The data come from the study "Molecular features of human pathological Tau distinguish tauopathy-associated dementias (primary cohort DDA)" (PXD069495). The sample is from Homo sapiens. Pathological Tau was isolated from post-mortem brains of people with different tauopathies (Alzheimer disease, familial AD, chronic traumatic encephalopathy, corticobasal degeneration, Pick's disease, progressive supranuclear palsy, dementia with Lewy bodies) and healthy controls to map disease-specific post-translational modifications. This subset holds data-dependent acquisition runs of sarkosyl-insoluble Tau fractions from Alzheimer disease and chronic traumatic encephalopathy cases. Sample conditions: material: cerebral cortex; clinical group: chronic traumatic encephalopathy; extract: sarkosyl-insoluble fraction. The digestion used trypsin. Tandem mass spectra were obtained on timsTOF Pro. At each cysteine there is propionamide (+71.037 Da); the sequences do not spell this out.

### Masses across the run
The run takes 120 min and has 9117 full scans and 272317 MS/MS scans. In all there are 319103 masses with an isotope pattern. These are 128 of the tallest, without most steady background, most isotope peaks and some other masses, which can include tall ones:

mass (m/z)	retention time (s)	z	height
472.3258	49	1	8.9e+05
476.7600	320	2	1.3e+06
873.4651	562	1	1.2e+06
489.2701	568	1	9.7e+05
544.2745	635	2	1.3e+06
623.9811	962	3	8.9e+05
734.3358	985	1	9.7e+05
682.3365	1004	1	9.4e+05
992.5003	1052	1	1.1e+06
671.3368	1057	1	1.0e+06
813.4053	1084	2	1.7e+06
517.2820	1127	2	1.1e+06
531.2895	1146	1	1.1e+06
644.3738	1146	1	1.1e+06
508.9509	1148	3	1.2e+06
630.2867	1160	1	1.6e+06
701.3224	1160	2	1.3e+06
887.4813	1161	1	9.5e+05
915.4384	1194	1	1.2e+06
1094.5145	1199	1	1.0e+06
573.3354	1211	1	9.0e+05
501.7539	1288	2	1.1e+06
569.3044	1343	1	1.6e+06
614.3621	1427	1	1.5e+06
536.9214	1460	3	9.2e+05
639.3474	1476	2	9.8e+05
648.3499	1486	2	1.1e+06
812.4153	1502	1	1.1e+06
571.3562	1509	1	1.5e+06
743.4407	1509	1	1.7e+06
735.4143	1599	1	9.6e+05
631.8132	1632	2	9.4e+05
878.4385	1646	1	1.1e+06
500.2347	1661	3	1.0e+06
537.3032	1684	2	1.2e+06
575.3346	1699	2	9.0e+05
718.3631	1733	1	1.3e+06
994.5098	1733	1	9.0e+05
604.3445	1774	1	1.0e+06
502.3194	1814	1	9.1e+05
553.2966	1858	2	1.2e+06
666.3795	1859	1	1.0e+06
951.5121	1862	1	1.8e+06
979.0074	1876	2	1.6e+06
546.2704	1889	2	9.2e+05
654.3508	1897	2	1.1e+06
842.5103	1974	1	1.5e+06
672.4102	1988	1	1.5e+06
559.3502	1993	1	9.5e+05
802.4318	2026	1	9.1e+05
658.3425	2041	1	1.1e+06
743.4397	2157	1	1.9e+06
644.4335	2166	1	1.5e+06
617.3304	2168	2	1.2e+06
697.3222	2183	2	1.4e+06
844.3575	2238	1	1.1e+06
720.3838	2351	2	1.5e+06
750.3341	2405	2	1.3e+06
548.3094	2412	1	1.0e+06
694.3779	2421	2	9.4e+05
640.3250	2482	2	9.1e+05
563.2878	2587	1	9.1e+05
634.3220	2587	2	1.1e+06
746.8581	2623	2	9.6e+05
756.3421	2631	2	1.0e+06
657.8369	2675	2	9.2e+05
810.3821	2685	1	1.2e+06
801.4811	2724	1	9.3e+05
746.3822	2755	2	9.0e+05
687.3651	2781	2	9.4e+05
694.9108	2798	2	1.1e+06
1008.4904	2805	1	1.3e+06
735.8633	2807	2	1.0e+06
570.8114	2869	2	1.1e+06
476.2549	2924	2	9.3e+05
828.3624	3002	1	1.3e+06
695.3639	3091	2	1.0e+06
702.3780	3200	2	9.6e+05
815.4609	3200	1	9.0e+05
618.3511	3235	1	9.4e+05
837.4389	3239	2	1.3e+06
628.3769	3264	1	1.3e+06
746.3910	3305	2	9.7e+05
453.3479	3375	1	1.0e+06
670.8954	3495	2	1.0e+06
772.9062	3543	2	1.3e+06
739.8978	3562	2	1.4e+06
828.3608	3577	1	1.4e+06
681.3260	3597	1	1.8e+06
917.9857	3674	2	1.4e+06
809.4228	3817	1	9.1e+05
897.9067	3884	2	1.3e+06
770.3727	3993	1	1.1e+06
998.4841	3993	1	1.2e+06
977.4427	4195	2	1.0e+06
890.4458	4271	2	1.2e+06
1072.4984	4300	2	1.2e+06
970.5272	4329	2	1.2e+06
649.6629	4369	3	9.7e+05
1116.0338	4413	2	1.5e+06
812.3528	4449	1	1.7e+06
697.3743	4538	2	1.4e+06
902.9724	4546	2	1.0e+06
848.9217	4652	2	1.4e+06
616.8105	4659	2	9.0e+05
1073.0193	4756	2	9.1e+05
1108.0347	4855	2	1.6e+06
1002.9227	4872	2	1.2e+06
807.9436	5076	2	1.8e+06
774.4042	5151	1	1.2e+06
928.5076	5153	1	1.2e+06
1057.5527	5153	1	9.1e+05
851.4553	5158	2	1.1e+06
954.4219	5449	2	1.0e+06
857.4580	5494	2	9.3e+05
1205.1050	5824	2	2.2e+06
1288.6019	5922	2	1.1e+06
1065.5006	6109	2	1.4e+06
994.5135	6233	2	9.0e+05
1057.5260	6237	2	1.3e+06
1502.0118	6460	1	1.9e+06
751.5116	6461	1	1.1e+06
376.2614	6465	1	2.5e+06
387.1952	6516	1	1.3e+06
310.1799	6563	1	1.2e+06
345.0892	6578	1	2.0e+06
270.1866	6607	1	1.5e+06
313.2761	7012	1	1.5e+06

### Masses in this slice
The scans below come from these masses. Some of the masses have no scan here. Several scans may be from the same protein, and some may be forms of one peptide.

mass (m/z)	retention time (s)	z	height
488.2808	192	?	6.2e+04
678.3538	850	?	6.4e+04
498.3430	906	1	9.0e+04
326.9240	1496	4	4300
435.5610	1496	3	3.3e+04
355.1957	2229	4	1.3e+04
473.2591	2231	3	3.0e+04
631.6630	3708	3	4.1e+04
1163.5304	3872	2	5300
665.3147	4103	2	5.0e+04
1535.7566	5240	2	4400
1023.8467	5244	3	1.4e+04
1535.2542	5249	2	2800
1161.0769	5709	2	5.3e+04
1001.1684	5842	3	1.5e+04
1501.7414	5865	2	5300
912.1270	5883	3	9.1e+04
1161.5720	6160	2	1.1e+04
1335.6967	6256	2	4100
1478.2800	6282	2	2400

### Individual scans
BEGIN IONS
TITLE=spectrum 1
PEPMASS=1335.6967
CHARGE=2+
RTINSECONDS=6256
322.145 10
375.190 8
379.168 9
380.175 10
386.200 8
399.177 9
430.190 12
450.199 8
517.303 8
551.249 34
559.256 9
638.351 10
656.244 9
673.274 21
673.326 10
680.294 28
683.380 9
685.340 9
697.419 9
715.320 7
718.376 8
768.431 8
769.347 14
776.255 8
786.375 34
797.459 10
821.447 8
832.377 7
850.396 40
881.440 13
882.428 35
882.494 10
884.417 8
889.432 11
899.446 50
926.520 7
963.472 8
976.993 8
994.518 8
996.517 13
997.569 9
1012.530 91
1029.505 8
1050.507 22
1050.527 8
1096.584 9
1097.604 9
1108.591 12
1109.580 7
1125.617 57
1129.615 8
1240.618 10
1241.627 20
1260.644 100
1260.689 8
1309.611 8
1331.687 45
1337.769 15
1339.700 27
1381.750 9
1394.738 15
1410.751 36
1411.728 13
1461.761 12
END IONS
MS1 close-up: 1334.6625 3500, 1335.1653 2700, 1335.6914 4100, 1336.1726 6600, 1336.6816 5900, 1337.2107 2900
Call: SENVQDLLLLDVAPLSLGLETAGGVM(+15.99)
Probability correct: 0.99
Protein: Heat shock 70 kDa protein 1A (HSPA1A, P0DMV8)
Interpreted peaks:
| m/z | ion |
|---|---|
| 322.145 | y3 |
| 379.168 | y4 |
| 386.200 | y5-CH4SO |
| 430.190 | b4 |
| 450.199 | y5 |
| 551.249 | y6 |
| 656.244 | b6-NH3 |
| 673.274 | b6 |
| 680.294 | y7 |
| 769.347 | b7-NH3 |
| 786.375 | b7 |
| 832.377 | y9-H2O |
| 850.396 | y9 |
| 881.440 | b8-H2O |
| 882.428 | b8-NH3 |
| 899.446 | b8 |
| 963.472 | y10 |
| 994.518 | b9-H2O |
| 1012.530 | b9 |
| 1050.507 | y11 |
| 1108.591 | b10-NH3 |
| 1125.617 | b10 |
| 1240.618 | b11 |
| 1260.644 | y13 |
| 1331.687 | y14 |
| 1339.700 | b12 |
| 1410.751 | b13 |

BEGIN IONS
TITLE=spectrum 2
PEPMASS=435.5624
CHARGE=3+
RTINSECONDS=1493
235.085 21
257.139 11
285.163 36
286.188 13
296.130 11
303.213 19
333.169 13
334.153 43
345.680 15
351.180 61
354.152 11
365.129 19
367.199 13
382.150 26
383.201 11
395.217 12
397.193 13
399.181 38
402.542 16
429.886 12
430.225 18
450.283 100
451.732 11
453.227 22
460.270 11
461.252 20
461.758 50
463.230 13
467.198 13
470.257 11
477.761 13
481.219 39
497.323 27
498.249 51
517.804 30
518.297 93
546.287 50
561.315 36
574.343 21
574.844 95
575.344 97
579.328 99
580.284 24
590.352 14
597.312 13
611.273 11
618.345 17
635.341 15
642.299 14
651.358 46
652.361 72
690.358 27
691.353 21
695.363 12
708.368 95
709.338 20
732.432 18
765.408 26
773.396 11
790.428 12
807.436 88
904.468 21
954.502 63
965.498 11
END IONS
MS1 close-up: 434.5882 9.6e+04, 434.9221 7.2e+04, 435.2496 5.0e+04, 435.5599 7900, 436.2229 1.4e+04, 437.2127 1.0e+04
Call: VNHFVEEFKR
Probability correct: 0.99
Protein: Heat shock 70 kDa protein 1A (HSPA1A, P0DMV8)
Interpreted peaks:
| m/z | ion |
|---|---|
| 286.188 | y2-NH3 |
| 303.213 | y2 |
| 333.169 | b3-H2O |
| 334.153 | b3-NH3 |
| 345.680 | y5-H2O^2 |
| 351.180 | b3 |
| 395.217 | y6-H2O^2 |
| 399.181 | internal-NHF |
| 402.542 | y9^3 |
| 429.886 | precursor-NH3^3 |
| 450.283 | y3 |
| 477.761 | y7^2 |
| 481.219 | b4-NH3 |
| 498.249 | b4 |
| 546.287 | y8^2 |
| 561.315 | y4-H2O |
| 579.328 | y4 |
| 580.284 | b5-NH3 |
| 597.312 | b5 |
| 690.358 | y5-H2O |
| 691.353 | y5-NH3 |
| 708.368 | y5 |
| 709.338 | b6-NH3 |
| 807.436 | y6 |
| 954.502 | y7 |

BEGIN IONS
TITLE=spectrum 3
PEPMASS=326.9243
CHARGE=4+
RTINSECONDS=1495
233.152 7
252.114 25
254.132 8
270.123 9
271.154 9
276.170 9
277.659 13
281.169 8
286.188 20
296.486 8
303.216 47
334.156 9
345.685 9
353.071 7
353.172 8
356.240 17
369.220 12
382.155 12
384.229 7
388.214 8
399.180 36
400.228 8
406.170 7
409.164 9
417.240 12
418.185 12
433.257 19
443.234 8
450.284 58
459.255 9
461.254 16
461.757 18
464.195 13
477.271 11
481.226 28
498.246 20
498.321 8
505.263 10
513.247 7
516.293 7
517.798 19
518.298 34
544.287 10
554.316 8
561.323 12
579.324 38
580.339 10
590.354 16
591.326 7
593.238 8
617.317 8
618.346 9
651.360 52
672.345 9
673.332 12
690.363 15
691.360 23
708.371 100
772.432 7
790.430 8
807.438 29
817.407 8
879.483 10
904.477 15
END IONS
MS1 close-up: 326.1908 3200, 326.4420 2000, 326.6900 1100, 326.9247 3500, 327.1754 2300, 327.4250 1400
Same neutral mass as scan 2, in a different charge state and at about the same time. Recurring here: that scan's b4, y2, y3, y4, y5 and y6.
Call: VNHFVEEFKR
Probability correct: 0.99
Protein: Heat shock 70 kDa protein 1A (HSPA1A, P0DMV8)
Interpreted peaks:
| m/z | ion |
|---|---|
| 286.188 | y2-NH3 |
| 303.216 | y2 |
| 334.156 | b3-NH3 |
| 345.685 | y5-H2O^2 |
| 399.180 | internal-NHF |
| 433.257 | y3-NH3 |
| 450.284 | y3 |
| 481.226 | b4-NH3 |
| 498.246 | b4 |
| 513.247 | internal-HFVE |
| 561.323 | y4-H2O |
| 579.324 | y4 |
| 690.363 | y5-H2O |
| 708.371 | y5 |
| 807.438 | y6 |

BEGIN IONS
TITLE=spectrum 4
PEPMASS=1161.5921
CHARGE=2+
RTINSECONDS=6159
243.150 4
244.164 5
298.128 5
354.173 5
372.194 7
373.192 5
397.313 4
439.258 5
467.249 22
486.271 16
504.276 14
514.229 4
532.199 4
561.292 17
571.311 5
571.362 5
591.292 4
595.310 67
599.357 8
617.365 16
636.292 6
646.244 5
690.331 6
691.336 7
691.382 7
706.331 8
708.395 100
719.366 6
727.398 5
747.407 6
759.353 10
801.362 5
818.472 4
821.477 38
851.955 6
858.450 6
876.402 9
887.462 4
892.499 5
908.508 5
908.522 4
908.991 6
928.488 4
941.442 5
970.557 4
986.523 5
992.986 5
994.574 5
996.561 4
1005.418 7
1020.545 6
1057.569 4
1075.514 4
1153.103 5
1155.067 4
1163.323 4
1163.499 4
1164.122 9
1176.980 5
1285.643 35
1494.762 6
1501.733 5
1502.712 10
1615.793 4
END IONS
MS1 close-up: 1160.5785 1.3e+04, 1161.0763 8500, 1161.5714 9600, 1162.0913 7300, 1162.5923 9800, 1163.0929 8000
Call: (-17.03)-QLELQILSEPIQAWEGEDIK
Probability correct: 0.99
Protein: Rho guanine nucleotide exchange factor 6 (ARHGEF6, Q15052)
Interpreted peaks:
| m/z | ion |
|---|---|
| 354.173 | b3 |
| 439.258 | a4 |
| 467.249 | b4 |
| 504.276 | y4 |
| 561.292 | y5 |
| 595.310 | b5 |
| 690.331 | y6 |
| 708.395 | b6 |
| 821.477 | b7 |
| 876.402 | y7 |
| 908.508 | b8 |
| 928.488 | y16^2 |
| 1075.514 | y9 |
| 1153.103 | precursor-NH3^2 |
| 1285.643 | y11 |
| 1501.733 | y13 |

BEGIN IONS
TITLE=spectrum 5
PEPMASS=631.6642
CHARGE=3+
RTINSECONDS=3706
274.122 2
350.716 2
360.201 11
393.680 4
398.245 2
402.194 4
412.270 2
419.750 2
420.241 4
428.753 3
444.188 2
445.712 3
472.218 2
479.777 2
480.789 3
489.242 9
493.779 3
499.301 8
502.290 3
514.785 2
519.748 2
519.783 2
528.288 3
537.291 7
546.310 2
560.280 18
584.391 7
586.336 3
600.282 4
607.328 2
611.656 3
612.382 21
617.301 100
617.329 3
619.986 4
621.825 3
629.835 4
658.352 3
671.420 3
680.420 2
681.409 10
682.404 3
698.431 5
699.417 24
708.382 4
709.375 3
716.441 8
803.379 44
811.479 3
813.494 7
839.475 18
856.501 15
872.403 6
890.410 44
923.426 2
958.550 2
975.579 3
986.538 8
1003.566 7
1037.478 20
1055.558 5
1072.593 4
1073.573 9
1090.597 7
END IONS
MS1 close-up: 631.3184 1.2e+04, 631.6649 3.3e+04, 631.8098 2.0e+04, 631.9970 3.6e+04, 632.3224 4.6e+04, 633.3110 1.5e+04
Call: not identified

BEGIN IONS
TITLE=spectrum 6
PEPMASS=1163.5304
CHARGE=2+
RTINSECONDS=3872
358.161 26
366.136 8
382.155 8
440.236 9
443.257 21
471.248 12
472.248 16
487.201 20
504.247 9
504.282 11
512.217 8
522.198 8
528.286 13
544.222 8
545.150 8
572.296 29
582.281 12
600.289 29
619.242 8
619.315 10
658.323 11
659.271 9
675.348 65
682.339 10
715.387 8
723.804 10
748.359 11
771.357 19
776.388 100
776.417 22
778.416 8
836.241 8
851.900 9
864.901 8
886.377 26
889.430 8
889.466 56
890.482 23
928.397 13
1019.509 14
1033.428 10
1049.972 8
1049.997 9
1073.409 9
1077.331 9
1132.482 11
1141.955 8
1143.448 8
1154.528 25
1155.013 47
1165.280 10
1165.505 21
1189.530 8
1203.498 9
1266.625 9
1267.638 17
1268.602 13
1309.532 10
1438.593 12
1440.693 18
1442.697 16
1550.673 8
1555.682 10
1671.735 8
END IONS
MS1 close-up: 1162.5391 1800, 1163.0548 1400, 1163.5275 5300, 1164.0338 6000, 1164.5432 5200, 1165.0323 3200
Call: LDEIEGNDCTFEITGNTVER
Probability correct: 0.99
Protein: Rho guanine nucleotide exchange factor 6 (ARHGEF6, Q15052)
Interpreted peaks:
| m/z | ion |
|---|---|
| 358.161 | b3 |
| 471.248 | b4 |
| 487.201 | internal-DEIE |
| 504.282 | y4 |
| 572.296 | a5 |
| 582.281 | b5-H2O |
| 600.289 | b5 |
| 658.323 | y6-NH3 |
| 675.348 | y6 |
| 771.357 | b7 |
| 776.388 | y7 |
| 886.377 | b8 |
| 889.466 | y8 |
| 928.397 | y16^2 |
| 1143.448 | b10-H2O |
| 1154.528 | precursor-H2O^2 |
| 1155.013 | precursor-NH3^2 |
| 1266.625 | y11 |
| 1440.693 | y12 |
| 1550.673 | b13 |
| 1555.682 | y13 |

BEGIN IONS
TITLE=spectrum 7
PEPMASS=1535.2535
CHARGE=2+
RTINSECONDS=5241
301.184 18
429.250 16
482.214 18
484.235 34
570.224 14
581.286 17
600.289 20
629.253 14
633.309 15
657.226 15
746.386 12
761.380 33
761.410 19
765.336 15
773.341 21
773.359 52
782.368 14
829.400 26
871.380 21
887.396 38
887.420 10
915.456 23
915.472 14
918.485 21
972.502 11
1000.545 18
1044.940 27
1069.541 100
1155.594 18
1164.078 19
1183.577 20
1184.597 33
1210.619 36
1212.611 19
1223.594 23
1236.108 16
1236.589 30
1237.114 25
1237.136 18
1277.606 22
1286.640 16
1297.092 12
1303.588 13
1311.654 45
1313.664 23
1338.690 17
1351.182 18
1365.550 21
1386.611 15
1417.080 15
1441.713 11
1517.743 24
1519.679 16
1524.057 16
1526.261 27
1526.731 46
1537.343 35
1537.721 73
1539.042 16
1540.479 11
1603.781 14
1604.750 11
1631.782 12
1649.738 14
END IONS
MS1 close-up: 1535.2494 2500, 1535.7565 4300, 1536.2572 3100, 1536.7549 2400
Call: ELEQVCNPIISGLYQGAGGPGPGGFGAQGPK
Probability correct: 0.90
Protein: Heat shock 70 kDa protein 1A (HSPA1A, P0DMV8)
Interpreted peaks:
| m/z | ion |
|---|---|
| 301.184 | y3 |
| 429.250 | y4 |
| 581.286 | b5-H2O |
| 761.380 | y8 |
| 773.341 | b6 |
| 887.396 | b7 |
| 915.472 | y10 |
| 972.502 | y11 |
| 1069.541 | y12 |
| 1183.577 | y14 |
| 1210.619 | b10 |
| 1236.108 | y26^2 |
| 1311.654 | y16 |
| 1526.261 | precursor-H2O^2 |
| 1526.731 | precursor-NH3^2 |

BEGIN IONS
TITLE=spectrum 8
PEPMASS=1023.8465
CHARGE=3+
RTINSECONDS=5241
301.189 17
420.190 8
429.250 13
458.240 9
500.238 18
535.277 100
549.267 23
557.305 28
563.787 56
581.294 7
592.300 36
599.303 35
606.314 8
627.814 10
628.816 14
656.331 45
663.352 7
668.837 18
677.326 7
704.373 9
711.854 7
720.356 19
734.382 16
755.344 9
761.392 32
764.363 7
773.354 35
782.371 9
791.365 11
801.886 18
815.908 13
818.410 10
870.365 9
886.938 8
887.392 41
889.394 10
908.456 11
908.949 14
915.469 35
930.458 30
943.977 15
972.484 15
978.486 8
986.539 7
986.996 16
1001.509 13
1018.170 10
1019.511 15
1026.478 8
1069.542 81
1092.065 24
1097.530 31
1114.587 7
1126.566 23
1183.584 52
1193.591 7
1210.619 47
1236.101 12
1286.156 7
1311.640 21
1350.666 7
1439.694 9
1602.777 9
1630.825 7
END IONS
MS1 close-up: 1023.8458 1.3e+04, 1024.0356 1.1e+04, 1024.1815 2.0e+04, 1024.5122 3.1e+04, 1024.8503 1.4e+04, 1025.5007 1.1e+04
Same neutral mass as scan 7, at another charge and at about the same time. The peaks in common include scan 7's y4, y8, y10, y11, y12, y14, y16 and y26^2.
Call: ELEQVCNPIISGLYQGAGGPGPGGFGAQGPK
Probability correct: 0.99
Protein: Heat shock 70 kDa protein 1A (HSPA1A, P0DMV8)
Interpreted peaks:
| m/z | ion |
|---|---|
| 301.189 | y3 |
| 420.190 | internal-YQGA |
| 429.250 | y4 |
| 458.240 | y10^2 |
| 500.238 | b4 |
| 535.277 | y12^2 |
| 557.305 | y6 |
| 563.787 | y13^2 |
| 581.294 | b5-H2O |
| 592.300 | y14^2 |
| 599.303 | b5 |
| 627.814 | y15^2 |
| 656.331 | y16^2 |
| 704.373 | y7 |
| 711.854 | y17-NH3^2 |
| 720.356 | y17^2 |
| 755.344 | b6-H2O |
| 761.392 | y8 |
| 773.354 | b6 |
| 801.886 | y18^2 |
| 818.410 | y9 |
| 870.365 | b7-NH3 |
| 886.938 | y20^2 |
| 887.392 | b7 |
| 915.469 | y10 |
| 930.458 | y21^2 |
| 972.484 | y11 |
| 978.486 | y22-NH3^2 |
| 986.996 | y22^2 |
| 1018.170 | precursor-NH3^3 |
| 1069.542 | y12 |
| 1092.065 | y24^2 |
| 1097.530 | b9 |
| 1126.566 | y13 |
| 1183.584 | y14 |
| 1193.591 | b10-NH3 |
| 1210.619 | b10 |
| 1236.101 | y26^2 |
| 1311.640 | y16 |
| 1439.694 | y17 |
| 1602.777 | y18 |
| 1630.825 | b14 |

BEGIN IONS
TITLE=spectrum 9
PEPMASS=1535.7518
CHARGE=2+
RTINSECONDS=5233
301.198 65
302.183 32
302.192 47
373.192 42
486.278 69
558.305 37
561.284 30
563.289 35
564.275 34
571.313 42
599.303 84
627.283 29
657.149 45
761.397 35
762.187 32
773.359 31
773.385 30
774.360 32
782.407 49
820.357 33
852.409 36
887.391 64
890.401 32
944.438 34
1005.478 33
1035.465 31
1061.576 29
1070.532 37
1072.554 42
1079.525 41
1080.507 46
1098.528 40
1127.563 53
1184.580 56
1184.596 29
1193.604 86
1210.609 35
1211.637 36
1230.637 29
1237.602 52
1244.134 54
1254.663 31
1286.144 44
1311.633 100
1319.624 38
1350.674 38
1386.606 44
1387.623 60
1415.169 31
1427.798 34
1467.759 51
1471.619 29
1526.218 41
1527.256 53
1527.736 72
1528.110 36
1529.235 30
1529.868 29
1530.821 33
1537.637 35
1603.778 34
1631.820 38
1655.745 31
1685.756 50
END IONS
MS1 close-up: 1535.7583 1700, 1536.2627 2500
Call: no confident match

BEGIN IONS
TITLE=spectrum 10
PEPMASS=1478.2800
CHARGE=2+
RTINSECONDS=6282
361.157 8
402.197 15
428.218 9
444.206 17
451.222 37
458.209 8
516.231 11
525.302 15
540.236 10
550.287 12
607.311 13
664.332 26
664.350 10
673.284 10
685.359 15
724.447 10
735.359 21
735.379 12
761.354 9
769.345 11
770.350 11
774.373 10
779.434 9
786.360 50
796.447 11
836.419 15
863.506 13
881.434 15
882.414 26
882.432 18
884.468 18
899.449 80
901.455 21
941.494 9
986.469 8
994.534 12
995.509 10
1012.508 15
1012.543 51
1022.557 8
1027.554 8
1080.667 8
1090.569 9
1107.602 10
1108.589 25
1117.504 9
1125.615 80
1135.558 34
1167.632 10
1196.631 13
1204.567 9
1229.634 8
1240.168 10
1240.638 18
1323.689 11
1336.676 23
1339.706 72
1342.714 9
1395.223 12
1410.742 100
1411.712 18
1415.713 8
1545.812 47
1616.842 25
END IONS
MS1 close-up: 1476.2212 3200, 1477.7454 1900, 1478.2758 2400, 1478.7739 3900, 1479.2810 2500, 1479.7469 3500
Compared with scan 1, this peptide measures about 285.17 Da heavier. Recurring here: scan 1's b6, b7, b8, b9, b10, b11, b12 and b13. Shifted by that mass: scan 1's y3 to 607.311 (y6 here), y4 to 664.332 (y7 here), y5 to 735.379 (y8 here), y6 to 836.419 (y9 here), y9 to 1135.558 (y12 here).
Call: SENVQDLLLLDVAPLSLGLETAGGVM(+15.99)TAL
Probability correct: 0.99
Protein: Heat shock 70 kDa protein 1A (HSPA1A, P0DMV8)
Interpreted peaks:
| m/z | ion |
|---|---|
| 451.222 | y4 |
| 540.236 | b5-H2O |
| 550.287 | y5 |
| 607.311 | y6 |
| 664.332 | y7 |
| 673.284 | b6 |
| 735.379 | y8 |
| 769.345 | b7-NH3 |
| 786.360 | b7 |
| 836.419 | y9 |
| 881.434 | b8-H2O |
| 882.414 | b8-NH3 |
| 899.449 | b8 |
| 901.455 | y10-CH4SO |
| 994.534 | b9-H2O |
| 995.509 | b9-NH3 |
| 1012.543 | b9 |
| 1107.602 | b10-H2O |
| 1108.589 | b10-NH3 |
| 1125.615 | b10 |
| 1135.558 | y12 |
| 1240.638 | b11 |
| 1339.706 | b12 |
| 1410.742 | b13 |
| 1545.812 | y16 |
| 1616.842 | y17 |

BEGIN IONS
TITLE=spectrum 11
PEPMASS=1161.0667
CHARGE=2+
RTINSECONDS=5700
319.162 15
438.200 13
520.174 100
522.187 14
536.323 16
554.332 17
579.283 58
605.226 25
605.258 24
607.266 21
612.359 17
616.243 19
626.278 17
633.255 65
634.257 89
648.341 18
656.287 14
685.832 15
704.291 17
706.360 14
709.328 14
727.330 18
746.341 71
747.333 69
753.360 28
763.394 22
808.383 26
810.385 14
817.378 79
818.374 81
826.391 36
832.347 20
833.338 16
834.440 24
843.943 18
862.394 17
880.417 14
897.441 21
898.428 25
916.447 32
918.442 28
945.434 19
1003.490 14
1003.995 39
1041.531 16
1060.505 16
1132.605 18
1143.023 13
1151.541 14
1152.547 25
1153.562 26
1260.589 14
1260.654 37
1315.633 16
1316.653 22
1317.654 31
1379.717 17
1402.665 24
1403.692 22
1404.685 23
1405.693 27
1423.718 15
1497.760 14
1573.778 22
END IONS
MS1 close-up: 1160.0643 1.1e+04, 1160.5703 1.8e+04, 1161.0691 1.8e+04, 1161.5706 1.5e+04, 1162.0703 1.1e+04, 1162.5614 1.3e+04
Call: SINPDEAVAYGAAVQAAILM(+15.99)GDK picked at isotope +1
Probability correct: 0.35
Protein: Heat shock 70 kDa protein 1A (HSPA1A, P0DMV8) (or a close relative), if the peptide is right
Interpreted peaks:
| m/z | ion |
|---|---|
| 319.162 | y3 |
| 579.283 | y5 |
| 656.287 | b6 |
| 709.328 | b7-H2O |
| 727.330 | b7 |
| 763.394 | y7 |
| 808.383 | b8-H2O |
| 826.391 | b8 |
| 834.440 | y8 |
| 880.417 | b9-NH3 |
| 897.441 | b9 |
| 1003.490 | y20^2 |
| 1003.995 | y20^2+i |
| 1060.505 | b10 |
| 1132.605 | y11 |
| 1260.654 | y13 |
| 1405.693 | y14-H2O |
| 1423.718 | y14 |

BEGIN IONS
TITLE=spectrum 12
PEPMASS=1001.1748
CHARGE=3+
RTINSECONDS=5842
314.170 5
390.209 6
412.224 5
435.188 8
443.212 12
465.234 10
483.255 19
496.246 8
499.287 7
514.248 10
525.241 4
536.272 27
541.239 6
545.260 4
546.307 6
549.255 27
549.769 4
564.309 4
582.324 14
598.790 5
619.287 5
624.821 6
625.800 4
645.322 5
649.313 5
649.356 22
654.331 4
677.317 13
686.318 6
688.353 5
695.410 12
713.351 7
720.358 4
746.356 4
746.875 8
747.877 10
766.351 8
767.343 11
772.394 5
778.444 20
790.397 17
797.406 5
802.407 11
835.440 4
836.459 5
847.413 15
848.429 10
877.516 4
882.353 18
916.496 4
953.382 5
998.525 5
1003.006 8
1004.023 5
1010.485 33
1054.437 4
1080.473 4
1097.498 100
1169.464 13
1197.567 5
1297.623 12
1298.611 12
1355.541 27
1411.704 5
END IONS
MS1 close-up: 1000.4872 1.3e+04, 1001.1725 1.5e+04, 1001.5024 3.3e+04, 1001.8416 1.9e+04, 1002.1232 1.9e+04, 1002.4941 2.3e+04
Call: EIAEAYLGYPVTNAVITVPAYFNDSQR
Probability correct: 0.99
Protein: Heat shock 70 kDa protein 1A (HSPA1A, P0DMV8)
Interpreted peaks:
| m/z | ion |
|---|---|
| 314.170 | b3 |
| 390.209 | y3 |
| 435.188 | internal-AEAY |
| 443.212 | b4 |
| 483.255 | internal-PVTNA |
| 496.246 | b5-H2O |
| 514.248 | b5 |
| 549.255 | y9^2 |
| 582.324 | internal-PVTNAV |
| 598.790 | y10^2 |
| 619.287 | y5 |
| 649.313 | y11^2 |
| 677.317 | b6 |
| 746.875 | y13-NH3^2 |
| 766.351 | y6 |
| 772.394 | b7-H2O |
| 790.397 | b7 |
| 847.413 | b8 |
| 1010.485 | b9 |
| 1080.473 | y9-NH3 |
| 1097.498 | y9 |
| 1297.623 | y11 |

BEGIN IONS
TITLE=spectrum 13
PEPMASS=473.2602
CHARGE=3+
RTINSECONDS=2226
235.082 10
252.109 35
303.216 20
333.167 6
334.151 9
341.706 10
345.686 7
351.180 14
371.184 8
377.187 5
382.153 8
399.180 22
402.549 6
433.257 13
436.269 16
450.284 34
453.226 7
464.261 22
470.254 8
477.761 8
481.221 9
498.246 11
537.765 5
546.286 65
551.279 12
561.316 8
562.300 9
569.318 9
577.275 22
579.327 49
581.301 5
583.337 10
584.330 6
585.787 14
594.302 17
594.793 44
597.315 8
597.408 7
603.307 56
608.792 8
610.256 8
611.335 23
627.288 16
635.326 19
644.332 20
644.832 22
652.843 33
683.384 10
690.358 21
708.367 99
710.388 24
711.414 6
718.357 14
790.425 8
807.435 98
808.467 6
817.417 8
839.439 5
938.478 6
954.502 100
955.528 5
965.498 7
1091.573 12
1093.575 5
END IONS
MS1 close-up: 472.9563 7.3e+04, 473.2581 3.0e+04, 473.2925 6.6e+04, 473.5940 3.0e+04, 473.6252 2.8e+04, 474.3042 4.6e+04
Compared with scan 3, the neutral mass is about 113.09 Da heavier. Shared peaks include that scan's y2, y3, y4, y5 and y6. Moved by the same mass: that scan's b4 to 611.335 (b5 here).
Call: LVNHFVEEFKR
Probability correct: 0.99
Protein: Heat shock 70 kDa protein 1A (HSPA1A, P0DMV8)
Interpreted peaks:
| m/z | ion |
|---|---|
| 252.109 | internal-NH |
| 303.216 | y2 |
| 345.686 | y5-H2O^2 |
| 351.180 | internal-VNH |
| 399.180 | internal-NHF |
| 433.257 | y3-NH3 |
| 436.269 | a4 |
| 450.284 | y3 |
| 464.261 | b4 |
| 477.761 | y7^2 |
| 498.246 | internal-VNHF |
| 537.765 | y8-NH3^2 |
| 546.286 | y8^2 |
| 561.316 | y4-H2O |
| 562.300 | y4-NH3 |
| 579.327 | y4 |
| 583.337 | a5 |
| 594.302 | b5-NH3 |
| 594.793 | y9-NH3^2 |
| 603.307 | y9^2 |
| 611.335 | b5 |
| 644.332 | y10-NH3^2 |
| 644.832 | y10-NH3^2+i |
| 652.843 | y10^2 |
| 690.358 | y5-H2O |
| 708.367 | y5 |
| 710.388 | b6 |
| 807.435 | y6 |
| 839.439 | b7 |
| 954.502 | y7 |
| 1091.573 | y8 |

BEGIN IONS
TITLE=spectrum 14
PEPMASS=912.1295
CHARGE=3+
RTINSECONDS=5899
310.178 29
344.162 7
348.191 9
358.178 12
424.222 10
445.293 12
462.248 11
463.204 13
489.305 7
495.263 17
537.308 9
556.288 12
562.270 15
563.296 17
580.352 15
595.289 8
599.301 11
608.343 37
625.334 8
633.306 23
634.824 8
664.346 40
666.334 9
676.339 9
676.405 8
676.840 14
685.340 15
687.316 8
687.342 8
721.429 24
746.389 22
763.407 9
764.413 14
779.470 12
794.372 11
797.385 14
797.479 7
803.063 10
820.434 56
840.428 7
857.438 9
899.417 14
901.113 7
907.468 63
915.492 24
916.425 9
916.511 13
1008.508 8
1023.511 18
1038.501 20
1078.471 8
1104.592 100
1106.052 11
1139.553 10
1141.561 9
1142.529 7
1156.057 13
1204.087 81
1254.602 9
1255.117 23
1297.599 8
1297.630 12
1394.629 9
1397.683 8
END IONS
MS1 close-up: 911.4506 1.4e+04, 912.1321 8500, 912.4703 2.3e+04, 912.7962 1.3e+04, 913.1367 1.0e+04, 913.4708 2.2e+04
Call: no confident match
Several fragments fit a peptide of similar m/z: LPTPTYGDLNHLVSATM(+15.99)SGVTTCLR, 3+, precursor 912.12. Ions: y3 462.248, y4 563.296, y5 664.346, y7 820.434, y8 907.468

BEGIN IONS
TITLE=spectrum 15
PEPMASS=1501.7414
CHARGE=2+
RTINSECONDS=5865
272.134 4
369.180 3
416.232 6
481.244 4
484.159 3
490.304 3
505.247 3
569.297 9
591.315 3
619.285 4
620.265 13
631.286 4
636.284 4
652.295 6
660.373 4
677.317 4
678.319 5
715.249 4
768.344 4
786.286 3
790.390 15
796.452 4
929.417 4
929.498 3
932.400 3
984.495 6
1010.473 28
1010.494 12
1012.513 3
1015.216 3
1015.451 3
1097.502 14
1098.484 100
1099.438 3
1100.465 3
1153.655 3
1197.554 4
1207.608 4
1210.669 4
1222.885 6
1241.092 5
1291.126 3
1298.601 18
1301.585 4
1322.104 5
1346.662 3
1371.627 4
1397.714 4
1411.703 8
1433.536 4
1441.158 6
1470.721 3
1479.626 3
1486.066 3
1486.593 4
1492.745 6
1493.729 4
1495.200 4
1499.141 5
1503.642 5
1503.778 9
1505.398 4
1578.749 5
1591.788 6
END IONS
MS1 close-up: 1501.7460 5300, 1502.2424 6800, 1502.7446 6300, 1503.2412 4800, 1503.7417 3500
Call: EIAEAYLGYPVTNAVITVPAYFN(+0.98)DSQR
Probability correct: 0.35
Other possibilities: EIAEAYLGYPVTNAVITVPAYFNDSQR(+0.98) (confidence 0.25); EIAEAYLGYPVTNAVITVPAYFNDSQ(+0.98)R (confidence 0.10)
The site of the modification is ambiguous.
Protein: Heat shock 70 kDa protein 1A (HSPA1A, P0DMV8), if the peptide is right
Interpreted peaks (first sequence):
| m/z | ion |
|---|---|
| 620.265 | y5 |
| 677.317 | b6 |
| 790.390 | b7 |
| 1010.473 | b9 |
| 1098.484 | y9 |
| 1197.554 | y10 |
| 1298.601 | y11 |
| 1411.703 | y12 |
| 1492.745 | b14 |
| 1493.729 | y13-NH3 |
| 1591.788 | b15 |

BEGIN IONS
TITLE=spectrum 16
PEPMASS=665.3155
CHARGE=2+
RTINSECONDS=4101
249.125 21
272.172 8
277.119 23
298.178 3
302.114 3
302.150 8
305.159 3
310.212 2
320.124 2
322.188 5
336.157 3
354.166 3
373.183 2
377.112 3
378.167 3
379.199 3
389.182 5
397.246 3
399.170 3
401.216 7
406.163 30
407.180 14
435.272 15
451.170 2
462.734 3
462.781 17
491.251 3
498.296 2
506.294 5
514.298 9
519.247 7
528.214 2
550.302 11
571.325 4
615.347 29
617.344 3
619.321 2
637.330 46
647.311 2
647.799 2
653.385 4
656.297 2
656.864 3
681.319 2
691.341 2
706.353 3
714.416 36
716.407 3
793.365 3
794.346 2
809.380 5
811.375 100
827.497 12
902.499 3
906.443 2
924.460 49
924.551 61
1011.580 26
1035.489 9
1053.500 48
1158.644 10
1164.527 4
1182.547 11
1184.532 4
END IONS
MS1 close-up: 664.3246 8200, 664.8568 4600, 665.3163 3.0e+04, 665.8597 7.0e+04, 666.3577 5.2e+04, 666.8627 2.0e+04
Call: FEELCSDLFR
Probability correct: 0.99
Protein: Heat shock 70 kDa protein 1A (HSPA1A, P0DMV8) (or a close relative)
Interpreted peaks:
| m/z | ion |
|---|---|
| 249.125 | a2 |
| 277.119 | b2 |
| 305.159 | y2-NH3 |
| 322.188 | y2 |
| 377.112 | internal-CSD |
| 378.167 | a3 |
| 406.163 | b3 |
| 435.272 | y3 |
| 462.734 | y7^2 |
| 491.251 | a4 |
| 519.247 | b4 |
| 550.302 | y4 |
| 619.321 | y5-H2O |
| 637.330 | y5 |
| 793.365 | y6-H2O |
| 794.346 | y6-NH3 |
| 811.375 | y6 |
| 906.443 | y7-H2O |
| 924.460 | y7 |
| 1035.489 | y8-H2O |
| 1053.500 | y8 |
| 1164.527 | y9-H2O |
| 1182.547 | y9 |
Another precursor seems to contribute: ATFSPIVTLEPR, 2+, precursor 665.88. Ions: y2 272.172, y3 401.216, y4 514.298, y5 615.347, y6 714.416, y7 827.497, y8 924.551, y9 1011.580

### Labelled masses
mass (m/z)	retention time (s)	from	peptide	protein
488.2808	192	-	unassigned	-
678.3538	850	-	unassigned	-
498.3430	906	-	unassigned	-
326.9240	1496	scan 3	VNHFVEEFKR	HSPA1A
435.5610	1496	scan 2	VNHFVEEFKR	HSPA1A
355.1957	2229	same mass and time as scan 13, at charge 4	LVNHFVEEFKR	HSPA1A
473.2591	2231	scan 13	LVNHFVEEFKR	HSPA1A
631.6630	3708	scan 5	unassigned	-
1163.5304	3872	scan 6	LDEIEGNDCTFEITGNTVER	ARHGEF6
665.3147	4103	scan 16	FEELCSDLFR	HSPA1A (or a close relative)
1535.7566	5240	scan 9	unassigned	-
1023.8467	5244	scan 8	ELEQVCNPIISGLYQGAGGPGPGGFGAQGPK	HSPA1A
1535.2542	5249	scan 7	ELEQVCNPIISGLYQGAGGPGPGGFGAQGPK	HSPA1A
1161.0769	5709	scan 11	SINPDEAVAYGAAVQAAILM(+15.99)GDK picked at isotope +1 (only a guess)	HSPA1A (or a close relative), if the peptide is right
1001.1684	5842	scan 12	EIAEAYLGYPVTNAVITVPAYFNDSQR	HSPA1A
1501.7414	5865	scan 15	EIAEAYLGYPVTNAVITVPAYFN(+0.98)DSQR (only a guess)	HSPA1A, if the peptide is right
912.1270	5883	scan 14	unassigned	-
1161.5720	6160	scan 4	(-17.03)-QLELQILSEPIQAWEGEDIK	ARHGEF6
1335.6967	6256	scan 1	SENVQDLLLLDVAPLSLGLETAGGVM(+15.99)	HSPA1A
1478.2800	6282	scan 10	SENVQDLLLLDVAPLSLGLETAGGVM(+15.99)TAL	HSPA1A

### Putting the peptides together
- Scans 1, 2, 3, 7, 8, 10, 12, 13 and 16: 7 peptides of Heat shock 70 kDa protein 1A (HSPA1A, P0DMV8). These scans cover residues 129-155, 237-247, 302-311, 385-413 and 598-628 of its 641 residues. 1 of the peptides could also come from a close relative. Scans 11 and 15 may belong here too.
- Scans 4 and 6: 2 peptides of Rho guanine nucleotide exchange factor 6 (ARHGEF6, Q15052). These scans cover residues 426-445 and 506-525 of its 776 residues.